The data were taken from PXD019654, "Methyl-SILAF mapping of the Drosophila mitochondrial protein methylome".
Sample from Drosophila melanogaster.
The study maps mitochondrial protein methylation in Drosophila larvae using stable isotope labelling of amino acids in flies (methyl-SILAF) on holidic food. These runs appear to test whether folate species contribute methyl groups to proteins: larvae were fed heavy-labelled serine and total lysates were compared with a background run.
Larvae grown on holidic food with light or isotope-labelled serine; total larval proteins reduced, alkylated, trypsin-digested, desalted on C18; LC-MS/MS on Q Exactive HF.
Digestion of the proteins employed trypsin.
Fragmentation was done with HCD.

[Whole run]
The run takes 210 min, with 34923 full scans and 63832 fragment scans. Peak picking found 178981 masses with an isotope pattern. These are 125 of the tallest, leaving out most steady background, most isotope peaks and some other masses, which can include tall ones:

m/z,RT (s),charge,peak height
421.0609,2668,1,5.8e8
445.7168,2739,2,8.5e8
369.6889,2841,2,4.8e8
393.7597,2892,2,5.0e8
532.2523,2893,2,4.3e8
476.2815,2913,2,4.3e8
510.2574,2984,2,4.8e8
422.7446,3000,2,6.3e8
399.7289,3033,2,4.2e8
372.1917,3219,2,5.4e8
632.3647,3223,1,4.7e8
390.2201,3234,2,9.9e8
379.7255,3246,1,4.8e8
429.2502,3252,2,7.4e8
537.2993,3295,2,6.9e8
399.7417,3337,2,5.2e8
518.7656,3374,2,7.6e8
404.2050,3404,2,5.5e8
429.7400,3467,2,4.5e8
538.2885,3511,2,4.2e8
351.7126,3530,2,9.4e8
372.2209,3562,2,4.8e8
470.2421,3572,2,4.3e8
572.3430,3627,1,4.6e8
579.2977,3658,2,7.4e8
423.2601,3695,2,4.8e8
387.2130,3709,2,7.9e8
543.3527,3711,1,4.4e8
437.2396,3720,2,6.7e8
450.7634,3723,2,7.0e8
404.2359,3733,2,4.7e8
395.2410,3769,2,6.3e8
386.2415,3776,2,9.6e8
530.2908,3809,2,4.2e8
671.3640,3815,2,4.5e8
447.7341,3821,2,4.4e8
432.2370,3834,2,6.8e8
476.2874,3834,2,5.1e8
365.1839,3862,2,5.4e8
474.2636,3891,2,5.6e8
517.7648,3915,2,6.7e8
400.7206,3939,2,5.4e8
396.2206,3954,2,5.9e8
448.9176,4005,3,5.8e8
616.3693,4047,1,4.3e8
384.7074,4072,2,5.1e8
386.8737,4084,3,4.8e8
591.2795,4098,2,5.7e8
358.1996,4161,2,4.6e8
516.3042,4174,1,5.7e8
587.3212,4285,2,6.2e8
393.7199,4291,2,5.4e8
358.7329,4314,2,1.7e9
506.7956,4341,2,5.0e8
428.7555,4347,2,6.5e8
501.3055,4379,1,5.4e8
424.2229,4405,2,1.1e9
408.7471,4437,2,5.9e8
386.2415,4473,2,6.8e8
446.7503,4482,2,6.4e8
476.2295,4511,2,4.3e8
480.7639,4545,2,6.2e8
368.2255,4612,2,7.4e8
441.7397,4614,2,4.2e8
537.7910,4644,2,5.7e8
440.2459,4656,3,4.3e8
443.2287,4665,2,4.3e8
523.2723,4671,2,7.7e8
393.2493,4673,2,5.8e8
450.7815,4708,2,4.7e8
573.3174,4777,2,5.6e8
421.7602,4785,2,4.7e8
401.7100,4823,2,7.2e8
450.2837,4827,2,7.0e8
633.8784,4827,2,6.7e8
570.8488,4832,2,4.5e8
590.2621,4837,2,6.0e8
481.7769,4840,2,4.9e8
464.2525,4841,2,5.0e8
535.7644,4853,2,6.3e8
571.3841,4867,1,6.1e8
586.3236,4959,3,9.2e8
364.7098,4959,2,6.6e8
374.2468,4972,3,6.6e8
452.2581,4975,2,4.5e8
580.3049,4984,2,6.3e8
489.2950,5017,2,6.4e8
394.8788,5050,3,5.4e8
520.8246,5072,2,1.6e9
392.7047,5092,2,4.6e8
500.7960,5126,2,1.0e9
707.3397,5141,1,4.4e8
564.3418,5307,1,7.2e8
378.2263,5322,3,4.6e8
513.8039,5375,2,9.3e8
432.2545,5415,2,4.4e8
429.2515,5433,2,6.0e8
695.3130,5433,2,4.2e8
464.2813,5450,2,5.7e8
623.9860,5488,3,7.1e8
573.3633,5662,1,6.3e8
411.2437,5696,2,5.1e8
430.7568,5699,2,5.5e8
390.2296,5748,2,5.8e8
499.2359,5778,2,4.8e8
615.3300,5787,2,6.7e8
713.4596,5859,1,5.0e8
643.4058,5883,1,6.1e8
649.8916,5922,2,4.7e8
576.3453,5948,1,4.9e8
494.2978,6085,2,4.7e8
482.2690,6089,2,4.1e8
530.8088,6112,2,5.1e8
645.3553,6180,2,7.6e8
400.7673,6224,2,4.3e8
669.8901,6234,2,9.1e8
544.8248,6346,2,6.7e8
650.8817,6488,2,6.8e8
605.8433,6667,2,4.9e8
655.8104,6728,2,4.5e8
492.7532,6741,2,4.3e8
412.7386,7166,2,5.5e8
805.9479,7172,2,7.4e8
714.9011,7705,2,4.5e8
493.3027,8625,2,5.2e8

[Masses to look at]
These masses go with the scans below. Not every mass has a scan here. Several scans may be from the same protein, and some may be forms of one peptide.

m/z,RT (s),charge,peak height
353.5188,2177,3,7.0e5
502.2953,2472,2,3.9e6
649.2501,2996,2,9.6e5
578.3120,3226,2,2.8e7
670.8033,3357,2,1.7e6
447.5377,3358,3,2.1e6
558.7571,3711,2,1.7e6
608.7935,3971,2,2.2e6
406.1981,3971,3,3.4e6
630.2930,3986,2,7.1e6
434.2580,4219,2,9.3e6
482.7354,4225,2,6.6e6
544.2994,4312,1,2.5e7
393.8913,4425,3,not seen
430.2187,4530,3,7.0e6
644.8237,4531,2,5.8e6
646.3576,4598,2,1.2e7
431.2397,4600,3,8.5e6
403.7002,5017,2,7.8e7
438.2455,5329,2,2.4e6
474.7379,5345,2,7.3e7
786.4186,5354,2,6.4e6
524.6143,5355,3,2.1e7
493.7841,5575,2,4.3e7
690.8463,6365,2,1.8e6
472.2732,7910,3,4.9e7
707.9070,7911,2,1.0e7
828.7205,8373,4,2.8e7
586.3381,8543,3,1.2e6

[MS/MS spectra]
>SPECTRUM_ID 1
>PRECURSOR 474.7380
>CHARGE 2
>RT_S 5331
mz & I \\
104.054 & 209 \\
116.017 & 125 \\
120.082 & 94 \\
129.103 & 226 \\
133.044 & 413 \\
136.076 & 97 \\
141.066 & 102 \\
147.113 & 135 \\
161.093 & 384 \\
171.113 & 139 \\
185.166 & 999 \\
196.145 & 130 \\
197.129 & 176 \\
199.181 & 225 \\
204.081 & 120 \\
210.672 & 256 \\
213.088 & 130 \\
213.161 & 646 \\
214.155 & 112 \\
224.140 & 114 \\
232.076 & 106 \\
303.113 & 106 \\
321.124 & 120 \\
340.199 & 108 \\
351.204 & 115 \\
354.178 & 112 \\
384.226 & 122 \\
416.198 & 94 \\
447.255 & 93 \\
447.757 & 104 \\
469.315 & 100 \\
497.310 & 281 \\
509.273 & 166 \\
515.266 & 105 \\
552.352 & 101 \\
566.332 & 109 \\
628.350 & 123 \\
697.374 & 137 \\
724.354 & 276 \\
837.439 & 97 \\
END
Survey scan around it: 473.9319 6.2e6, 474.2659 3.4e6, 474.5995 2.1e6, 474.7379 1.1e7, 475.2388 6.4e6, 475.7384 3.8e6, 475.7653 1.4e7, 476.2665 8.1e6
Leading candidate: VILGGGMC(cam)AA (likely)
Fragment ions: 104.054 is immonium M, 133.044 is immonium C(cam), 161.093 is y2, 185.166 is a2, 213.161 is b2, 303.113 is y3-H2O, 321.124 is y3, 469.315 is a6, 497.310 is b6, 628.350 is b7

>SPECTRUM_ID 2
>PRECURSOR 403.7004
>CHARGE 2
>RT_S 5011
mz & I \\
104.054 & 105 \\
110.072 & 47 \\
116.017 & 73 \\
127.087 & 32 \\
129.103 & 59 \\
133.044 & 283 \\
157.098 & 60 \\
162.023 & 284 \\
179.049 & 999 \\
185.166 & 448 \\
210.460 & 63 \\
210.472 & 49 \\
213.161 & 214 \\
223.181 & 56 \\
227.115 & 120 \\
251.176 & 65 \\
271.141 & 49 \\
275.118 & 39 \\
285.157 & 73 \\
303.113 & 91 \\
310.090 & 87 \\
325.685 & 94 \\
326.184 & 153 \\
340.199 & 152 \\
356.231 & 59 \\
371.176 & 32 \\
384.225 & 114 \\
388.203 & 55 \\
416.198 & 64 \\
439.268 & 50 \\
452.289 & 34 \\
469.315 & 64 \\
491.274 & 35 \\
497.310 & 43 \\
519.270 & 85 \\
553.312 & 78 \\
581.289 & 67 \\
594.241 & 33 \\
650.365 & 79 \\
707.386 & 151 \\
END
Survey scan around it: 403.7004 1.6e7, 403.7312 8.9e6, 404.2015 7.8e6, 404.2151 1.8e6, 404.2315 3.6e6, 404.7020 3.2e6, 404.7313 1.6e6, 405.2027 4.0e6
Leading candidate: VILGGGMC(cam) (unlikely)
Fragment ions: 104.054 is immonium M, 133.044 is immonium C(cam), 179.049 is y1, 185.166 is a2, 213.161 is b2, 285.157 is internal LGGG, 303.113 is internal GGGM, 310.090 is y2, 469.315 is a6, 497.310 is b6, 594.241 is y6

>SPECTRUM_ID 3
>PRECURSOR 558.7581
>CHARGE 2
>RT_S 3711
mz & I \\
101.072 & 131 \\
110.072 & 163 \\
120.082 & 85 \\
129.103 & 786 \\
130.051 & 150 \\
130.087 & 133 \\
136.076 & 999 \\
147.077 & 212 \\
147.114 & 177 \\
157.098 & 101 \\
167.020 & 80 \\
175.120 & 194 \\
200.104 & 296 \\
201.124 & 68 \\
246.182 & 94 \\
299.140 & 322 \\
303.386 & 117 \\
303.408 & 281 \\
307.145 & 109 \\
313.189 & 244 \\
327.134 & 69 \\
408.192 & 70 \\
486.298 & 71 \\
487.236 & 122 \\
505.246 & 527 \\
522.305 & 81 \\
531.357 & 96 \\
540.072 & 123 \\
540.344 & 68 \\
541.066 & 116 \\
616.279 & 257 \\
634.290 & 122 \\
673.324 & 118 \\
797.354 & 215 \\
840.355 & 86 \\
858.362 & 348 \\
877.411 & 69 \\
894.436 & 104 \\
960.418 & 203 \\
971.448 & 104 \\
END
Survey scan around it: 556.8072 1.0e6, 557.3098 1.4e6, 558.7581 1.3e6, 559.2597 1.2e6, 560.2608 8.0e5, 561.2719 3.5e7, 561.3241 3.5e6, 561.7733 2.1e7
Leading candidate: GVYYEPTC(cam)K (confident)
Fragment ions: 129.103 is a2, 130.087 is y1-NH3, 136.076 is immonium Y, 147.114 is y1, 157.098 is b2, 299.140 is internal YY-CO, 307.145 is y2, 327.134 is internal YY, 408.192 is y3, 487.236 is y4-H2O, 505.246 is y4, 616.279 is y5-H2O, 634.290 is y5, 797.354 is y6, 960.418 is y7

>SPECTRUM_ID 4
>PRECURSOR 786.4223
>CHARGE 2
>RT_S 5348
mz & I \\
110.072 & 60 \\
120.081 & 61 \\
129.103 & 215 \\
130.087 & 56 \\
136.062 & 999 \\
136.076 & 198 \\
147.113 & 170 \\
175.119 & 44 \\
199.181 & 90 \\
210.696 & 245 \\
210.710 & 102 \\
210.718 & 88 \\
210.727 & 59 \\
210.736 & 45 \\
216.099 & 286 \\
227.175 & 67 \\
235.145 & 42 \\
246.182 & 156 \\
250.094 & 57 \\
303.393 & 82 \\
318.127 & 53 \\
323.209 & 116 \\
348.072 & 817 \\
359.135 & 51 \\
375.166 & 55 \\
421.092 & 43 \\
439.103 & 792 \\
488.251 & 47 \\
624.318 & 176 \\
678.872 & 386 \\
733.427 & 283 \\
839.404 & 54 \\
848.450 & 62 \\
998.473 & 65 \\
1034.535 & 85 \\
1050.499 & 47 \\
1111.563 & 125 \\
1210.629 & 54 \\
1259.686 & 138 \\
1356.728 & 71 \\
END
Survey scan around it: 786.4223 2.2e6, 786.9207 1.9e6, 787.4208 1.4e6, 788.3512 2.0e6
Leading candidate: TNPPKWDPNYIVK (confident)
Fragment ions: 129.103 is y1-H2O, 130.087 is y1-NH3, 136.076 is immonium Y, 147.113 is y1, 216.099 is b2, 246.182 is y2, 323.209 is internal PPK, 375.166 is internal PNY, 488.251 is internal PNYI, 624.318 is internal PPKWD, 678.872 is y11++, 733.427 is y6, 839.404 is b7, 848.450 is y7, 1034.535 is y8, 1050.499 is b9, 1259.686 is y10, 1356.728 is y11

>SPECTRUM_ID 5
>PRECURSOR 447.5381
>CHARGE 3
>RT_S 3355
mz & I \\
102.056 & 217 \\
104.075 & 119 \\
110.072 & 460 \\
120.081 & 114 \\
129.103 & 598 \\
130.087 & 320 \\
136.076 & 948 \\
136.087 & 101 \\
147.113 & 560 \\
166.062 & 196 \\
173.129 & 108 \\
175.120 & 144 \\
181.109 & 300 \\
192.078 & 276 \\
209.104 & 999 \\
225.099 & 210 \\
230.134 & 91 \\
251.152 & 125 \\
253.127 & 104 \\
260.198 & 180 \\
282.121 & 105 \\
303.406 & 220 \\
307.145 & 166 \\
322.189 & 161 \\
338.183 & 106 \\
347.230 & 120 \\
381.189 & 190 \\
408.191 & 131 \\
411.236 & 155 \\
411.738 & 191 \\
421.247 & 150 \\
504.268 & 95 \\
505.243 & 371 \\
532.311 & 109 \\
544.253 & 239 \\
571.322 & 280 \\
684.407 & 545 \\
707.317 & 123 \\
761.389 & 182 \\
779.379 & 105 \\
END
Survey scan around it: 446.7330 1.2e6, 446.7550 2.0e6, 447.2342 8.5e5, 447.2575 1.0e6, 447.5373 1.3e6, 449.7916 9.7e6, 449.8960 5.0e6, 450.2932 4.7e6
Relative to scan 3, the neutral mass is about 224.09 Da heavier. Shared peaks include that scan's y1, y2, y3 and y4. Shifted by that mass: scan 3's b2 to 381.189 (b4 here).
Leading candidate: SHGVYYEPTC(cam)K (confident)
Fragment ions: 102.056 is immonium E, 110.072 is immonium H, 129.103 is y1-H2O, 130.087 is y1-NH3, 136.076 is immonium Y, 147.113 is y1, 225.099 is b2, 253.127 is y4++, 282.121 is b3, 307.145 is y2, 381.189 is b4, 408.191 is y3, 505.243 is y4, 544.253 is b5, 707.317 is b6

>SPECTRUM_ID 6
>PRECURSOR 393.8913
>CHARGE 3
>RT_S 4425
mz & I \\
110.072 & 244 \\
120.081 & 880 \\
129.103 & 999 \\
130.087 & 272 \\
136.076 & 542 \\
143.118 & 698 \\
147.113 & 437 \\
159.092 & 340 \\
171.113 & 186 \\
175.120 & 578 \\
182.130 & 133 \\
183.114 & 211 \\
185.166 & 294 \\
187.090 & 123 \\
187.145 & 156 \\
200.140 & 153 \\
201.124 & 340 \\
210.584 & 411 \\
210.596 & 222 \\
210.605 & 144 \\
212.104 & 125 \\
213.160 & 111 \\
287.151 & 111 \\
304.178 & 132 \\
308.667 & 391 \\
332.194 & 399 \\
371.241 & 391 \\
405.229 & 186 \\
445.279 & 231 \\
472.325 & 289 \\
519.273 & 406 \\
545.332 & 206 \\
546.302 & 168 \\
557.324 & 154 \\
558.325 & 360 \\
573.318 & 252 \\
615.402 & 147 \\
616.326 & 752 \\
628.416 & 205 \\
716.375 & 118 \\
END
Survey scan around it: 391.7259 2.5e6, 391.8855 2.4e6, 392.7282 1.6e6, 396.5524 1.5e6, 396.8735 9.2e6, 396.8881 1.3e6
Leading candidate: FRLESTIGQK as its M+1 isotope (confident)
Fragment ions: 120.081 is immonium F, 129.103 is y1-H2O, 130.087 is y1-NH3, 147.113 is y1, 287.151 is b2-NH3, 304.178 is b2, 308.667 is y6-NH3++, 332.194 is y3, 445.279 is y4, 546.302 is b4, 716.375 is b6-H2O

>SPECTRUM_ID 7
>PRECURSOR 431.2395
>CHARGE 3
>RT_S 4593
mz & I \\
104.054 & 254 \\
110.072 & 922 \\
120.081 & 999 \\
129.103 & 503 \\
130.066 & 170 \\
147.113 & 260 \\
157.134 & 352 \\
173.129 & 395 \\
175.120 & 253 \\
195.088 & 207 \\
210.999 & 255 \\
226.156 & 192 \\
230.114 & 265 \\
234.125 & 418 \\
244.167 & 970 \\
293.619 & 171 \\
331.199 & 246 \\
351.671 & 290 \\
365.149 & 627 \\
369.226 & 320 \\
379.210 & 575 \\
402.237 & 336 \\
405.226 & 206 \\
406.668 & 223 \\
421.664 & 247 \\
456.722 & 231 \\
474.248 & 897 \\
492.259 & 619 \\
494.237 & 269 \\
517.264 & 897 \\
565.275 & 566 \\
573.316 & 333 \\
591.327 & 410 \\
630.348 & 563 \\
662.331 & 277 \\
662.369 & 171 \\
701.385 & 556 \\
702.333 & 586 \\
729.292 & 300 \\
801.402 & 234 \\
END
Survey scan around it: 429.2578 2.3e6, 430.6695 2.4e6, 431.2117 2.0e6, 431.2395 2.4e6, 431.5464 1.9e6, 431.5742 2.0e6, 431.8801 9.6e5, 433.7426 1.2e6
Leading candidate: HGPLSVAIDASPK (confident)
Fragment ions: 110.072 is immonium H, 129.103 is y1-H2O, 147.113 is y1, 195.088 is b2, 226.156 is y2-H2O, 244.167 is y2, 331.199 is y3, 402.237 is y4, 405.226 is b4, 474.248 is b5-H2O, 492.259 is b5, 517.264 is y5, 573.316 is b6-H2O, 591.327 is b6, 630.348 is y6, 662.369 is b7, 701.385 is y7
Further peaks fit a co-eluting peptide: NFTQVHADFGR [z=3] - 175.120 is y1, 379.210 is y3, 494.237 is y4, 565.275 is y5, 702.333 is y6, 801.402 is y7

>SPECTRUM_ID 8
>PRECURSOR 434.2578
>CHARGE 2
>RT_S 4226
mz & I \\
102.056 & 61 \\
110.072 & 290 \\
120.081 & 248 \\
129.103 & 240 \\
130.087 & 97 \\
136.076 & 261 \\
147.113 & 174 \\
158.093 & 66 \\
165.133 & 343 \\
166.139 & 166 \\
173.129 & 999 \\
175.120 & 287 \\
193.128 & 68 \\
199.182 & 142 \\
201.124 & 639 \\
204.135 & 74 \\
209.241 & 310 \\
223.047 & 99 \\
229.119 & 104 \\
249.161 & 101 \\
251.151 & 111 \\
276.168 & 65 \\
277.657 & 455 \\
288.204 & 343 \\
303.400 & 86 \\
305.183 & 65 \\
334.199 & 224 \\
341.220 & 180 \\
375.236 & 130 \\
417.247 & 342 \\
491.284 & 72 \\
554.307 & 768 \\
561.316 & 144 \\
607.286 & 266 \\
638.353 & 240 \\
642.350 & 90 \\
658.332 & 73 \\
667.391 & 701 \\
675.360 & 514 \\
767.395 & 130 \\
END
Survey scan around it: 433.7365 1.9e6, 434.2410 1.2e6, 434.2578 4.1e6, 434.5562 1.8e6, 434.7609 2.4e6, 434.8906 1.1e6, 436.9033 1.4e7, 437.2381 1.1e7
Leading candidate: SLLHELR (confident)
Fragment ions: 102.056 is immonium E, 110.072 is immonium H, 158.093 is y1-NH3, 173.129 is a2, 175.120 is y1, 201.124 is b2, 251.151 is internal LH, 277.657 is y4++, 288.204 is y2, 334.199 is y5++, 417.247 is y3, 554.307 is y4, 667.391 is y5

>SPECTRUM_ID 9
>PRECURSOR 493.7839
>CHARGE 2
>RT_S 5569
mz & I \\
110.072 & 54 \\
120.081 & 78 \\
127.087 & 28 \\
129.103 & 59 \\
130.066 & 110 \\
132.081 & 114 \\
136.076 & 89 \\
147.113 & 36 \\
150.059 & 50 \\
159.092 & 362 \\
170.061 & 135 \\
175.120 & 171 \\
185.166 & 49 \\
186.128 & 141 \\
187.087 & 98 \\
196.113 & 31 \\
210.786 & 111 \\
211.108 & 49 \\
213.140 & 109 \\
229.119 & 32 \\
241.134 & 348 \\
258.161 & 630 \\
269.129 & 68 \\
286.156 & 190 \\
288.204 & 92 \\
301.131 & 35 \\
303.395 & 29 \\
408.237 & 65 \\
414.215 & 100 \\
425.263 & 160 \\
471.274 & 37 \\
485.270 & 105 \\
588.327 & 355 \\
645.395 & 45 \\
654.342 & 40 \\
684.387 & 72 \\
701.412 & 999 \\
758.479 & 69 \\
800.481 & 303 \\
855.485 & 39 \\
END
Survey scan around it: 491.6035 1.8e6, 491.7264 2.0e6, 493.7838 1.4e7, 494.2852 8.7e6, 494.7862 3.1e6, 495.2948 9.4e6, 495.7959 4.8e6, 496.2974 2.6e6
Leading candidate: WVLYHIR (confident)
Fragment ions: 110.072 is immonium H, 136.076 is immonium Y, 159.092 is immonium W, 175.120 is y1, 258.161 is a2, 286.156 is b2, 288.204 is y2, 301.131 is internal YH, 408.237 is y3-NH3, 414.215 is internal LYH, 425.263 is y3, 485.270 is precursor-NH3++, 588.327 is y4, 684.387 is y5-NH3, 701.412 is y5, 800.481 is y6

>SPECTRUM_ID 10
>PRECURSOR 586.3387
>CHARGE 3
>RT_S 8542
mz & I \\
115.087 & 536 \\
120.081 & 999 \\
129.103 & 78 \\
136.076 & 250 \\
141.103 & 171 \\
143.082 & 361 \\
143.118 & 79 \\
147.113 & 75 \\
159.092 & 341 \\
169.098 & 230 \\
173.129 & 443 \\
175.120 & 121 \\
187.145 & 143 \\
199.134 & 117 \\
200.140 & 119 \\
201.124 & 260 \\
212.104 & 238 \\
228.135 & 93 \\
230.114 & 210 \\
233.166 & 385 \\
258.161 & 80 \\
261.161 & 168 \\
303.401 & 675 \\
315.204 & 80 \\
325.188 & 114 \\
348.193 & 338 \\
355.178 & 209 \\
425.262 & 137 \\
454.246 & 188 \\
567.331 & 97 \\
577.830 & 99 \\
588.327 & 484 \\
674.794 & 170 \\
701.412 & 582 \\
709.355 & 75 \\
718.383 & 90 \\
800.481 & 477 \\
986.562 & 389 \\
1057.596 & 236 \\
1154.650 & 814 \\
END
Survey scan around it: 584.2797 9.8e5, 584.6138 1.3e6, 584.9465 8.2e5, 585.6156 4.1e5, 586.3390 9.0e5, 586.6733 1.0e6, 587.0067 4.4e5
Against scan 9, the neutral mass is about 770.44 Da heavier. Shared peaks include scan 9's y1, y3, y4, y5 and y6.
Leading candidate: AASLFIPAWVLYHIR (confident)
Fragment ions: 115.087 is a2, 120.081 is immonium F, 136.076 is immonium Y, 141.103 is internal PA-CO, 143.082 is b2, 159.092 is immonium W, 169.098 is internal PA, 173.129 is internal SL-CO, 175.120 is y1, 201.124 is internal SL, 212.104 is b3-H2O, 230.114 is b3, 233.166 is internal LF-CO, 261.161 is internal LF, 325.188 is b4-H2O, 348.193 is internal SLF, 355.178 is internal PAW, 425.262 is y3, 454.246 is internal PAWV, 567.331 is internal PAWVL, 577.830 is y9++, 588.327 is y4, 701.412 is y5, 800.481 is y6, 986.562 is y7, 1057.596 is y8, 1154.650 is y9

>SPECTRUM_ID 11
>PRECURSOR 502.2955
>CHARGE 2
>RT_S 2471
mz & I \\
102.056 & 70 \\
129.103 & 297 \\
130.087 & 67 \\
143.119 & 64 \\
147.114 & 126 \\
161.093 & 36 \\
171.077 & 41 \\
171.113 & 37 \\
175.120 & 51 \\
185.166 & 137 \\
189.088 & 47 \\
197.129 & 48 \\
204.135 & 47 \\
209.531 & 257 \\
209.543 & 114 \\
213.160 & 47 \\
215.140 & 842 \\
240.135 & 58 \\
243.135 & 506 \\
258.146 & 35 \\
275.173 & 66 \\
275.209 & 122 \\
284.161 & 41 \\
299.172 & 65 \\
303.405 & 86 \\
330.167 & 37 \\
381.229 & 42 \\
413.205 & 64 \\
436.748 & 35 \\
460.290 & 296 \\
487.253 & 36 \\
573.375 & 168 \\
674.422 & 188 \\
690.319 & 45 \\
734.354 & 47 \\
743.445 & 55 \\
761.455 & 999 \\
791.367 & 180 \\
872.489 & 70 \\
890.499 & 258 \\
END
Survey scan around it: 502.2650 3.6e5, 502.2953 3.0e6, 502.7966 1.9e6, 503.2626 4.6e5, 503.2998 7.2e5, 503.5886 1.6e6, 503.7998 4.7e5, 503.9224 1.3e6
Leading candidate: LESTIGQKK (confident)
Fragment ions: 102.056 is immonium E, 129.103 is y1-H2O, 130.087 is y1-NH3, 143.119 is internal IG-CO, 147.114 is y1, 161.093 is internal ST-CO, 171.077 is internal ST-H2O, 171.113 is internal IG, 189.088 is internal ST, 215.140 is a2, 243.135 is b2, 275.209 is y2, 299.172 is internal IGQ, 330.167 is b3, 381.229 is y7++, 413.205 is b4-H2O, 436.748 is y8-H2O++, 460.290 is y4, 573.375 is y5, 674.422 is y6, 743.445 is y7-H2O, 761.455 is y7, 872.489 is y8-H2O, 890.499 is y8

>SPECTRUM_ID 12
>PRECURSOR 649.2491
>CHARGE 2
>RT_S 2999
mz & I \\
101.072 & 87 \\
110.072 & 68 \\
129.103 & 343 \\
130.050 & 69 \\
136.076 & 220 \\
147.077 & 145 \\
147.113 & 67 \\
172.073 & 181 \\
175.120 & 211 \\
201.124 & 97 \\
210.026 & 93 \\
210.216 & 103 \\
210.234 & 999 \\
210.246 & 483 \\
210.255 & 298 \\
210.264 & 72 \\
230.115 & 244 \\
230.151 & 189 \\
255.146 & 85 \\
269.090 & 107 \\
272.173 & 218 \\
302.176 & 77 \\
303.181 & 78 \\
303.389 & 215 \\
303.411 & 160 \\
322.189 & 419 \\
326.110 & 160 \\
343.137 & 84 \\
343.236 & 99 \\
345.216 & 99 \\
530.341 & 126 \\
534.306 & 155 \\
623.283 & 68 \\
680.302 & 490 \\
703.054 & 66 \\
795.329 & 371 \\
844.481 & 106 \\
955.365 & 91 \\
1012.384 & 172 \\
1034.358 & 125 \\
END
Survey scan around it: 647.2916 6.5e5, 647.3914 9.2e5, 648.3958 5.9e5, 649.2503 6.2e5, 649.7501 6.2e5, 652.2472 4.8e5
Leading candidate: GNNGC(cam)DGGEDFR (confident)
Fragment ions: 172.073 is b2, 175.120 is y1, 269.090 is b3-NH3, 322.189 is y2, 326.110 is b4-NH3, 343.137 is b4, 623.283 is y5, 680.302 is y6, 795.329 is y7, 955.365 is y8, 1012.384 is y9

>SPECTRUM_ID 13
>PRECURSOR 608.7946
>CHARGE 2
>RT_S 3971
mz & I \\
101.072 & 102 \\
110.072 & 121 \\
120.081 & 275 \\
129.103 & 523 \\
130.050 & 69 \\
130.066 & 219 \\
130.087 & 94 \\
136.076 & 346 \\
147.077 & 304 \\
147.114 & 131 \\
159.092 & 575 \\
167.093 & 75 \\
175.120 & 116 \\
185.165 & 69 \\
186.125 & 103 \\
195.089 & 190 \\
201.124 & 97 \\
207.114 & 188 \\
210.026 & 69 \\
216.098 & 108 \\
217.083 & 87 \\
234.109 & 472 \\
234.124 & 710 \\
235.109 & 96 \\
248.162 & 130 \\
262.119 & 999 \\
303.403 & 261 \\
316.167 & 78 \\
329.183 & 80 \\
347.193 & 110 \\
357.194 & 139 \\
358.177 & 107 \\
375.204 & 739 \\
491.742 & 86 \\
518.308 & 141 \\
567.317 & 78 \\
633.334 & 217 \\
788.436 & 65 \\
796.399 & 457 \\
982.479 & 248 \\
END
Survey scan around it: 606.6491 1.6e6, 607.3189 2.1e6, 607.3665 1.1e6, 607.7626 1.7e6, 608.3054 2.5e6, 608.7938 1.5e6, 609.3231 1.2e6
Leading candidate: YAWYDKNTR (confident)
Fragment ions: 136.076 is immonium Y, 159.092 is immonium W, 175.120 is y1, 207.114 is a2, 235.109 is b2, 358.177 is internal DKN, 491.742 is y7++, 518.308 is y4, 633.334 is y5, 796.399 is y6, 982.479 is y7

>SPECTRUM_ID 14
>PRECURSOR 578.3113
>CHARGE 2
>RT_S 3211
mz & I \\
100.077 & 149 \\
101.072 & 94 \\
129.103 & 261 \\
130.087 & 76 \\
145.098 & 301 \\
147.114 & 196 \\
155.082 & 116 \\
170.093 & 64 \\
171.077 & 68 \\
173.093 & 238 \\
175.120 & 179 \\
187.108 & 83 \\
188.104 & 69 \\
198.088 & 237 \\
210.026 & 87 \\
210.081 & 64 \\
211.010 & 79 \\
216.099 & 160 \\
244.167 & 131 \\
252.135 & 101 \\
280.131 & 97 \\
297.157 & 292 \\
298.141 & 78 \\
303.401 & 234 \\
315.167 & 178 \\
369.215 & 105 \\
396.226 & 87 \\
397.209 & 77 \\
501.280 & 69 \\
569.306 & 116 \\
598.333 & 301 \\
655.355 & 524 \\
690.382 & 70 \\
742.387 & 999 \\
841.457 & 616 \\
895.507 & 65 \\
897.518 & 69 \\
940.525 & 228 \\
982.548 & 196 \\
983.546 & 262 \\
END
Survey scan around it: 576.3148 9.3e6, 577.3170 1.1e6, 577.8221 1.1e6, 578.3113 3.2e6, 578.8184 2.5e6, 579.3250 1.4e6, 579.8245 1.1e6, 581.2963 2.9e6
Leading candidate: QSVVSGPPTQR (confident)
Fragment ions: 101.072 is a1, 155.082 is internal GP, 175.120 is y1, 187.108 is internal SV, 188.104 is a2, 198.088 is b2-H2O, 216.099 is b2, 252.135 is internal GPP, 297.157 is b3-H2O, 298.141 is b3-NH3, 315.167 is b3, 396.226 is b4-H2O, 397.209 is b4-NH3, 501.280 is y4, 569.306 is precursor-H2O++, 598.333 is y5, 655.355 is y6, 742.387 is y7, 841.457 is y8, 940.525 is y9

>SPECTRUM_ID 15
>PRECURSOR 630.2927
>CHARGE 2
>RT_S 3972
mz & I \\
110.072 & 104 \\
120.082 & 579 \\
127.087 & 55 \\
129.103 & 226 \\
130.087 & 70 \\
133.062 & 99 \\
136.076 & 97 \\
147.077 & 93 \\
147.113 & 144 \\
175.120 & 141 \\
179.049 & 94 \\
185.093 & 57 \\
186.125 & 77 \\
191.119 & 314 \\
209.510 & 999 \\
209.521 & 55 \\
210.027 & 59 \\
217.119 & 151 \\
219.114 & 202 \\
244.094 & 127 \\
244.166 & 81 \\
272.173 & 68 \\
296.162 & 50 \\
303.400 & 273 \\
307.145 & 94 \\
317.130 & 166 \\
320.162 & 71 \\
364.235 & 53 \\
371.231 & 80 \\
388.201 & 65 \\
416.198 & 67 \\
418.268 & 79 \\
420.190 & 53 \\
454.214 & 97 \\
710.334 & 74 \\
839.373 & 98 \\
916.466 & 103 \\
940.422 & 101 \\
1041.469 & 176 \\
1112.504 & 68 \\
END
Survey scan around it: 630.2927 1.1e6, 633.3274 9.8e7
Leading candidate: FATTEQQFC(cam)K (confident)
Fragment ions: 120.082 is immonium F, 129.103 is y1-H2O, 130.087 is y1-NH3, 147.113 is y1, 191.119 is a2, 219.114 is b2, 307.145 is y2, 320.162 is b3, 420.190 is y6++, 454.214 is y3, 710.334 is y5, 839.373 is y6, 940.422 is y7, 1041.469 is y8, 1112.504 is y9

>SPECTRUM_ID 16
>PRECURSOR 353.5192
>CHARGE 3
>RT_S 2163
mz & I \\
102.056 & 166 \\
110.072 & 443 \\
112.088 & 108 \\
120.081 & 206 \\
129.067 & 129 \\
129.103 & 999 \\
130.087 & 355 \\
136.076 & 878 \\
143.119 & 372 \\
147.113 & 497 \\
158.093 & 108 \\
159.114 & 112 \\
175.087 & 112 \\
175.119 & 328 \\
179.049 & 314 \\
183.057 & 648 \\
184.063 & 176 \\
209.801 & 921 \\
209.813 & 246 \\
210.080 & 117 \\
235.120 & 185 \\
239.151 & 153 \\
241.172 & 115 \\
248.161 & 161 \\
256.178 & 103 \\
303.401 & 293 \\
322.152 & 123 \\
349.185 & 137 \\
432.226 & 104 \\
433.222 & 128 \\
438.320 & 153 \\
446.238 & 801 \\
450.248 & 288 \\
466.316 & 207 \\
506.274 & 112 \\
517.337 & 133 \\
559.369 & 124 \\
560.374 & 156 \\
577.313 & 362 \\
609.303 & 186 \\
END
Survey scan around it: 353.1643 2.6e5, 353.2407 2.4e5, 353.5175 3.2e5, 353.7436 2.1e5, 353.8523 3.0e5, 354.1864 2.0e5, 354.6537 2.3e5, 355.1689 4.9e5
Leading candidate: KSPHYPSSR (confident)
Fragment ions: 110.072 is immonium H, 112.088 is immonium R-NH3, 136.076 is immonium Y, 158.093 is y1-NH3, 175.119 is y1, 322.152 is internal SPH, 349.185 is y3, 433.222 is b4-NH3, 446.238 is y4, 450.248 is b4, 609.303 is y5

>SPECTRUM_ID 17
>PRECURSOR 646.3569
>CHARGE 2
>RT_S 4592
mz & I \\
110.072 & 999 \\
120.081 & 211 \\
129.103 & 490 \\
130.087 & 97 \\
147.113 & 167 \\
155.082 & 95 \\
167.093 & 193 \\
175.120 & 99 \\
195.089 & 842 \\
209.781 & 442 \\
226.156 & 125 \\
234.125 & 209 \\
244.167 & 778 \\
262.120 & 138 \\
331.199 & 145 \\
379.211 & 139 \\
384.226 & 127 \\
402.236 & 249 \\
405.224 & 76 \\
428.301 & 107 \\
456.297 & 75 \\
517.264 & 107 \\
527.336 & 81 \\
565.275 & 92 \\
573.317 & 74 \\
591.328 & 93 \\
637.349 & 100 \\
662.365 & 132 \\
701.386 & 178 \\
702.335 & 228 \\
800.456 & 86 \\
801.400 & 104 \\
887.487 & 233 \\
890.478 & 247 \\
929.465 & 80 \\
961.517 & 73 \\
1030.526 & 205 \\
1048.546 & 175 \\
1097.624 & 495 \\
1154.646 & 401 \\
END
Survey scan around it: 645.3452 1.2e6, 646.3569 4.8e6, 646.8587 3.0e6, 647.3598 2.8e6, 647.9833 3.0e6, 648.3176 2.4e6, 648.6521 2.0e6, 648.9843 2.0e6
The same neutral mass as scan 7, at another charge and at about the same time. Recurring here: scan 7's b6, b7, y1, y2, y3, y4, y5 and y7.
Leading candidate: HGPLSVAIDASPK (confident)
Fragment ions: 110.072 is immonium H, 129.103 is y1-H2O, 130.087 is y1-NH3, 147.113 is y1, 155.082 is internal GP, 167.093 is a2, 195.089 is b2, 226.156 is y2-H2O, 244.167 is y2, 331.199 is y3, 384.226 is y4-H2O, 402.236 is y4, 405.224 is b4, 517.264 is y5, 573.317 is b6-H2O, 591.328 is b6, 637.349 is precursor-H2O++, 662.365 is b7, 701.386 is y7, 800.456 is y8, 887.487 is y9, 890.478 is b9, 961.517 is b10, 1048.546 is b11, 1097.624 is y11, 1154.646 is y12
Further peaks fit a co-eluting peptide: NFTQVHADFGR [z=2] - 175.120 is y1, 262.120 is b2, 379.211 is y3, 565.275 is y5, 702.335 is y6, 801.400 is y7, 929.465 is y8

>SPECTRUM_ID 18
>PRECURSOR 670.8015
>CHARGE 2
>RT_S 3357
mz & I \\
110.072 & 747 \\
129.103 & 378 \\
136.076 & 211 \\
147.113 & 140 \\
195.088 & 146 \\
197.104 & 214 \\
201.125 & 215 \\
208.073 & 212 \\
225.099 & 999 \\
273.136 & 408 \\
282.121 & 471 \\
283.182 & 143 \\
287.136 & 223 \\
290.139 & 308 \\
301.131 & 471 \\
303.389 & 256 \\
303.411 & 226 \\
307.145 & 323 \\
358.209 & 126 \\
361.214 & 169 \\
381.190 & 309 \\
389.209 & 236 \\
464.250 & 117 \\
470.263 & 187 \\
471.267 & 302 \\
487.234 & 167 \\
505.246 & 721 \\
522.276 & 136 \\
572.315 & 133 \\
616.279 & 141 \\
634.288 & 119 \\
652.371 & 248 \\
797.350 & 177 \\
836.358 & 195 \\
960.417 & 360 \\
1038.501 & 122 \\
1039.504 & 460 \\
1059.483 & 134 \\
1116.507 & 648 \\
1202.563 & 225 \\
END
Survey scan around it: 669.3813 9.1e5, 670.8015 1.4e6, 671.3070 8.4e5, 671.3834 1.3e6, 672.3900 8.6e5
Same neutral mass as scan 5, in a different charge state and at about the same time. Recurring here: scan 5's b2, b3, b4, y1, y2 and y4.
Leading candidate: SHGVYYEPTC(cam)K (confident)
Fragment ions: 110.072 is immonium H, 129.103 is y1-H2O, 136.076 is immonium Y, 147.113 is y1, 195.088 is internal HG, 197.104 is a2, 225.099 is b2, 282.121 is b3, 307.145 is y2, 381.190 is b4, 487.234 is y4-H2O, 505.246 is y4, 616.279 is y5-H2O, 634.288 is y5, 797.350 is y6, 836.358 is b7, 960.417 is y7, 1059.483 is y8, 1116.507 is y9

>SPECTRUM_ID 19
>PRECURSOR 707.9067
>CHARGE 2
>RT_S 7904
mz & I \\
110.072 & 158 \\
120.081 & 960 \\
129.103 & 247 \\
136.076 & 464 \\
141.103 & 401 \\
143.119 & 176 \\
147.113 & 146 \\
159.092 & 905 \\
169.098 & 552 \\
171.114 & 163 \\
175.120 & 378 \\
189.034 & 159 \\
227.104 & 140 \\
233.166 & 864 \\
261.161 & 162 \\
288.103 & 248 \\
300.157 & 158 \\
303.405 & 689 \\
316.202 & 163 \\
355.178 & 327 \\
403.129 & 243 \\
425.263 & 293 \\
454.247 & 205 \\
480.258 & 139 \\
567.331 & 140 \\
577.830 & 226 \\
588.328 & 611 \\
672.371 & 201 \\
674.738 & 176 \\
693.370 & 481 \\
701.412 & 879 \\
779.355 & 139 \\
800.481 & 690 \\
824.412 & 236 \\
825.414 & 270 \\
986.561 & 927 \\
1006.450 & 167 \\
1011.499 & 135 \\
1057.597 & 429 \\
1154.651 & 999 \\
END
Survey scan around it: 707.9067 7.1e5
Against scan 10, the neutral mass is about 342.20 Da lighter. Recurring here: scan 10's y3, y4, y5, y6, y7, y8, y9 and y9++.
Leading candidate: FIPAWVLYHIR (confident)
Fragment ions: 110.072 is immonium H, 120.081 is immonium F, 136.076 is immonium Y, 141.103 is internal PA-CO, 159.092 is immonium W, 169.098 is internal PA, 175.120 is y1, 233.166 is a2, 261.161 is b2, 355.178 is internal PAW, 425.263 is y3, 454.247 is internal PAWV, 567.331 is internal PAWVL, 577.830 is y9++, 588.328 is y4, 701.412 is y5, 800.481 is y6, 986.561 is y7, 1057.597 is y8, 1154.651 is y9

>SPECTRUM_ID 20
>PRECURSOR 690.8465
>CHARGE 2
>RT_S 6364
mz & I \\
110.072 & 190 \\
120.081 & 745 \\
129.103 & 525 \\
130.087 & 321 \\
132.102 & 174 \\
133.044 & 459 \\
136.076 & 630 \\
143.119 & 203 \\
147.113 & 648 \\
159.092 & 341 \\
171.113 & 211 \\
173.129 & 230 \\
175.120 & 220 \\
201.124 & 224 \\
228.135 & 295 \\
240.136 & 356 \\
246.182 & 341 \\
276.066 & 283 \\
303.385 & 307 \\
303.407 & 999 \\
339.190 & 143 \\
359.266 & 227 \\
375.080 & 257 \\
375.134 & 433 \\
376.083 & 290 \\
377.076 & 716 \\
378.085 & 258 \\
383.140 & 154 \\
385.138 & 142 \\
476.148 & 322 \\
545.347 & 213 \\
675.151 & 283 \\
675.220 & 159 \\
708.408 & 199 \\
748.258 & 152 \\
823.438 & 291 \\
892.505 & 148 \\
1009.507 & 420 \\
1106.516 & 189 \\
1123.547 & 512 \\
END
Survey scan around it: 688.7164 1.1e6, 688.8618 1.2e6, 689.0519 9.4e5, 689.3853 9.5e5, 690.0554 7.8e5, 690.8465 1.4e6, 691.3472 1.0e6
Leading candidate: GSINGEDYWLVK (confident)
Fragment ions: 129.103 is y1-H2O, 130.087 is y1-NH3, 136.076 is immonium Y, 147.113 is y1, 159.092 is immonium W, 240.136 is b3-H2O, 246.182 is y2, 359.266 is y3, 545.347 is y4, 708.408 is y5, 823.438 is y6, 1009.507 is y8, 1106.516 is y9-NH3, 1123.547 is y9

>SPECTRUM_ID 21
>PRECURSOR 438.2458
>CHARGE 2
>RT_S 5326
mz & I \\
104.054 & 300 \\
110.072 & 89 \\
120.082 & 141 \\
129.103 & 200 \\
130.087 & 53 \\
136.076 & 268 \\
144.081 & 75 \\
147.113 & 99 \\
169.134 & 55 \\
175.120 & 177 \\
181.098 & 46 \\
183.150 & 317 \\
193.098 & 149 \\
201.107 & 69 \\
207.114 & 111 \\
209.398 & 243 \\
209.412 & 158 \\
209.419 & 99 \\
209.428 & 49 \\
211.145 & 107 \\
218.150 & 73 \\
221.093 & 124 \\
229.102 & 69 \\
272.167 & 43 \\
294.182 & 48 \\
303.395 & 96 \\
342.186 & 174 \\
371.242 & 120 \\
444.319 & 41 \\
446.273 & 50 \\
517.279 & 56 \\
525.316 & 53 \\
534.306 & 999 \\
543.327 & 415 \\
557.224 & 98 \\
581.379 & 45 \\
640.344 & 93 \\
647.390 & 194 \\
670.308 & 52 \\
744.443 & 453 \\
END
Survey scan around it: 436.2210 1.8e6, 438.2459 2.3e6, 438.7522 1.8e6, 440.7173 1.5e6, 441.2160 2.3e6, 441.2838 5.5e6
Leading candidate: MPIPVRY (likely)
Fragment ions: 104.054 is immonium M, 136.076 is immonium Y, 183.150 is internal PI-CO, 201.107 is a2, 211.145 is internal PI, 229.102 is b2, 342.186 is b3, 517.279 is y4-NH3, 534.306 is y4, 647.390 is y5, 744.443 is y6

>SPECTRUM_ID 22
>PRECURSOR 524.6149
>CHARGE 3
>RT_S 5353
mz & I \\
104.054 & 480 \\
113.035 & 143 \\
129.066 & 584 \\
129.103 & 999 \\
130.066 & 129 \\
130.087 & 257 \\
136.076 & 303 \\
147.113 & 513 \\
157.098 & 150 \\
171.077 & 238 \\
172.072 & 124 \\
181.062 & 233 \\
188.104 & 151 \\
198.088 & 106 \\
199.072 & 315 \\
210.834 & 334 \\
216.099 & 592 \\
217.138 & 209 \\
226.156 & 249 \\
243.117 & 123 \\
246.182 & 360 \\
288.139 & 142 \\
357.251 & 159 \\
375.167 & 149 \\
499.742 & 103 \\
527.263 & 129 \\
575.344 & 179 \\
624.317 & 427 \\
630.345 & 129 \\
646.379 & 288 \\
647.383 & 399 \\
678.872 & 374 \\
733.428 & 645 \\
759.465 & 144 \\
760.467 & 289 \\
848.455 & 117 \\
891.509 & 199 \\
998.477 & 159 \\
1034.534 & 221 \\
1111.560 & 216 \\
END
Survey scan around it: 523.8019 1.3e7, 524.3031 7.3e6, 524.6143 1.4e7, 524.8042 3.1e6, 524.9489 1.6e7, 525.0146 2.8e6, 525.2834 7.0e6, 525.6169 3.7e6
The same neutral mass as scan 4, at another charge and at about the same time. Recurring here: that scan's b2, y1, y2, y6, y7, y8 and y11++.
Leading candidate: TNPPKWDPNYIVK (confident)
Fragment ions: 129.103 is y1-H2O, 130.087 is y1-NH3, 136.076 is immonium Y, 147.113 is y1, 188.104 is a2, 198.088 is b2-H2O, 199.072 is b2-NH3, 216.099 is b2, 246.182 is y2, 375.167 is internal PNY, 527.263 is internal PKWD, 624.317 is internal PPKWD, 630.345 is y10++, 678.872 is y11++, 733.428 is y6, 848.455 is y7, 1034.534 is y8

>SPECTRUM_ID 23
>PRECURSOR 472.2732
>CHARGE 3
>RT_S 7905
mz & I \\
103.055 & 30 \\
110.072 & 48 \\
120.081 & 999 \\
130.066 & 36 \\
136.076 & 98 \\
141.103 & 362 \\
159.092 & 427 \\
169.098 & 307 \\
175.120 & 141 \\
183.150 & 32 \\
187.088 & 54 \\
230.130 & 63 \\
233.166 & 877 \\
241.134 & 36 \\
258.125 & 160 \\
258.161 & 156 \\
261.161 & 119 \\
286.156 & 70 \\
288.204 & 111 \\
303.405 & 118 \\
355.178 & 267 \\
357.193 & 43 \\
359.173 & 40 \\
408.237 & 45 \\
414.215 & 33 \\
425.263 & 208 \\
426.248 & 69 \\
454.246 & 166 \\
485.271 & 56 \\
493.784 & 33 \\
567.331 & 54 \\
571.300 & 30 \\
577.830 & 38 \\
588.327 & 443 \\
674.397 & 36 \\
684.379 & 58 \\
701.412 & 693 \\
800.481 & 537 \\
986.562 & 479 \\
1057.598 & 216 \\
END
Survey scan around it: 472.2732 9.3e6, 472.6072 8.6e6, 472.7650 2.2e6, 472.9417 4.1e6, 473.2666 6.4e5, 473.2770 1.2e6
Same neutral mass as scan 19, at another charge and at about the same time. Shared peaks include that scan's y1, y3, y4, y5, y6, y7, y8 and y9++.
Leading candidate: FIPAWVLYHIR (confident)
Fragment ions: 110.072 is immonium H, 120.081 is immonium F, 136.076 is immonium Y, 141.103 is internal PA-CO, 159.092 is immonium W, 169.098 is internal PA, 175.120 is y1, 230.130 is internal AW-CO, 233.166 is a2, 258.125 is internal AW, 261.161 is b2, 286.156 is y4-NH3++, 288.204 is y2, 355.178 is internal PAW, 357.193 is internal AWV, 408.237 is y3-NH3, 414.215 is internal LYH, 425.263 is y3, 454.246 is internal PAWV, 485.271 is y7-NH3++, 493.784 is y7++, 567.331 is internal PAWVL, 571.300 is y4-NH3, 577.830 is y9++, 588.327 is y4, 684.379 is y5-NH3, 701.412 is y5, 800.481 is y6, 986.562 is y7, 1057.598 is y8

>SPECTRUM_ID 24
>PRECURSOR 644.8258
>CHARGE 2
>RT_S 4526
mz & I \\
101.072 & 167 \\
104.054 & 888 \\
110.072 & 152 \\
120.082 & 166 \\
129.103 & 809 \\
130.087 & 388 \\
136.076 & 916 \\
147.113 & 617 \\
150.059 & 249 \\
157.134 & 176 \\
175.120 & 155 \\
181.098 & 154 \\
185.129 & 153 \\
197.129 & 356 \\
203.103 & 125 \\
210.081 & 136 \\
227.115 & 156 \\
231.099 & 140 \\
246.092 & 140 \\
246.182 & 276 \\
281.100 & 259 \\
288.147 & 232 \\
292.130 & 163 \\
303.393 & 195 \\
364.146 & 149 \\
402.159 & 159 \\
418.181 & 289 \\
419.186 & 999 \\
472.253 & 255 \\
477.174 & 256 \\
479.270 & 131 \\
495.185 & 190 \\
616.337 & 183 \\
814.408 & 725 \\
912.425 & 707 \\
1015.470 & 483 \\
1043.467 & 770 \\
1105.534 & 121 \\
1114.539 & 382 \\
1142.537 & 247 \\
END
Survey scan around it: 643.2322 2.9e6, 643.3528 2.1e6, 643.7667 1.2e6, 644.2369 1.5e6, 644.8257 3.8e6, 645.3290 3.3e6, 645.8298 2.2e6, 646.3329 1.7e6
Leading candidate: SRIDYYGGMVK (probable)
Fragment ions: 104.054 is immonium M, 129.103 is y1-H2O, 130.087 is y1-NH3, 136.076 is immonium Y, 147.113 is y1, 227.115 is b2-NH3, 246.092 is internal GGM, 246.182 is y2, 472.253 is b4, 912.425 is b8, 1015.470 is a9, 1043.467 is b9, 1114.539 is a10, 1142.537 is b10

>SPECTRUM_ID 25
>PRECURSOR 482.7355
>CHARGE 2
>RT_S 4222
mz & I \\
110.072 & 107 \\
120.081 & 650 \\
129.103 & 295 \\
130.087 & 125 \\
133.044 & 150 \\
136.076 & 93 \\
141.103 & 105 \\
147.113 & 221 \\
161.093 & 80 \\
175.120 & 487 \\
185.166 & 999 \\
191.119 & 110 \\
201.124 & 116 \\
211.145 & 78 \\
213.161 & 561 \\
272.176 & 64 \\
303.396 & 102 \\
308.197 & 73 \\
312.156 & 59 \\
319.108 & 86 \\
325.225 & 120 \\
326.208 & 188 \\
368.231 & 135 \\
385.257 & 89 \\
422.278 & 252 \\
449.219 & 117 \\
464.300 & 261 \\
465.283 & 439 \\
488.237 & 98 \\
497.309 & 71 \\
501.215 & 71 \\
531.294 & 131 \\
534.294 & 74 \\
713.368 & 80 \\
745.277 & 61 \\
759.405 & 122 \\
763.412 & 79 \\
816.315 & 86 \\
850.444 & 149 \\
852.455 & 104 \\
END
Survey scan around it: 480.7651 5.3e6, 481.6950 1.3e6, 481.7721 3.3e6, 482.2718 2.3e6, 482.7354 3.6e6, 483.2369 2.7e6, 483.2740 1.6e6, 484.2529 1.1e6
Leading candidate: VILGGGM(ox)C(cam)AA (possible)
Fragment ions: 133.044 is immonium C(cam), 161.093 is y2, 185.166 is a2, 213.161 is b2, 319.108 is internal GGGM(ox), 422.278 is b5-H2O, 497.309 is b6

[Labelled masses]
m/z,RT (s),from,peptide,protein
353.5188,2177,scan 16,KSPHYPSSR,CtsK1
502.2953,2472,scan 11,LESTIGQKK,CtsK1
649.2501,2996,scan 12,GNNGC(cam)DGGEDFR,CtsK1
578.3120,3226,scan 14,QSVVSGPPTQR,COX8
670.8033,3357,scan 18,SHGVYYEPTC(cam)K,CtsK1
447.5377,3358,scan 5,SHGVYYEPTC(cam)K,CtsK1
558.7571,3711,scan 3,GVYYEPTC(cam)K,CtsK1
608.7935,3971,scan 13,YAWYDKNTR,CtsK1
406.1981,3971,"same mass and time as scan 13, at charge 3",YAWYDKNTR,CtsK1
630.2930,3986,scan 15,FATTEQQFC(cam)K,Protein FMC1 homolog (Q0IGZ9)
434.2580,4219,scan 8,SLLHELR,Protein FMC1 homolog (Q0IGZ9)
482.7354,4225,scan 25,VILGGGM(ox)C(cam)AA (uncertain),"COX8, if the peptide is right"
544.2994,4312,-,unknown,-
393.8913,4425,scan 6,FRLESTIGQK as its M+1 isotope,CtsK1
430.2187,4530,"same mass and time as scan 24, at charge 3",SRIDYYGGMVK,CtsK1
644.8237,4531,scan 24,SRIDYYGGMVK,CtsK1
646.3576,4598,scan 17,HGPLSVAIDASPK,CtsK1
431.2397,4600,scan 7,HGPLSVAIDASPK,CtsK1
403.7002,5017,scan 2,VILGGGMC(cam) (only a guess),"COX8, if the peptide is right"
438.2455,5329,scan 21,MPIPVRY (uncertain),"CtsK1, if the peptide is right"
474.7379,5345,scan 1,VILGGGMC(cam)AA (uncertain),"COX8, if the peptide is right"
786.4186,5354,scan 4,TNPPKWDPNYIVK,CtsK1
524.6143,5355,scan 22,TNPPKWDPNYIVK,CtsK1
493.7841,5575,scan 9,WVLYHIR,COX8
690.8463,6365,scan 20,GSINGEDYWLVK,CtsK1
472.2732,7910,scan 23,FIPAWVLYHIR,COX8
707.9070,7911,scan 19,FIPAWVLYHIR,COX8
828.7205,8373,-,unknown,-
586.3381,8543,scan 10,AASLFIPAWVLYHIR,COX8

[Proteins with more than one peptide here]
- Scans 3, 4, 5, 6, 7, 11, 12, 13, 16, 17, 18, 20, 22 and 24: 11 peptides of 26-29kD-proteinase (CtsK1, Q9V3U6). These scans cover residues 20-32, 47-55, 57-67, 136-146, 157-165, 391-402, 461-473, 479-489 and 505-516 of its 549 residues. Scan 21 may belong here too.
- Scans 8 and 15: 2 peptides of Protein FMC1 homolog (CG34117-RA, Q0IGZ9). These scans cover residues 15-21 and 45-54 of its 107 residues.
- Scans 9, 10, 14, 19 and 23: 4 peptides of Cytochrome c oxidase subunit 8, isoform A (COX8, Q9VP19). These scans cover residues 23-33 and 48-62 of its 68 residues. Scans 1, 2 and 25 may belong here too.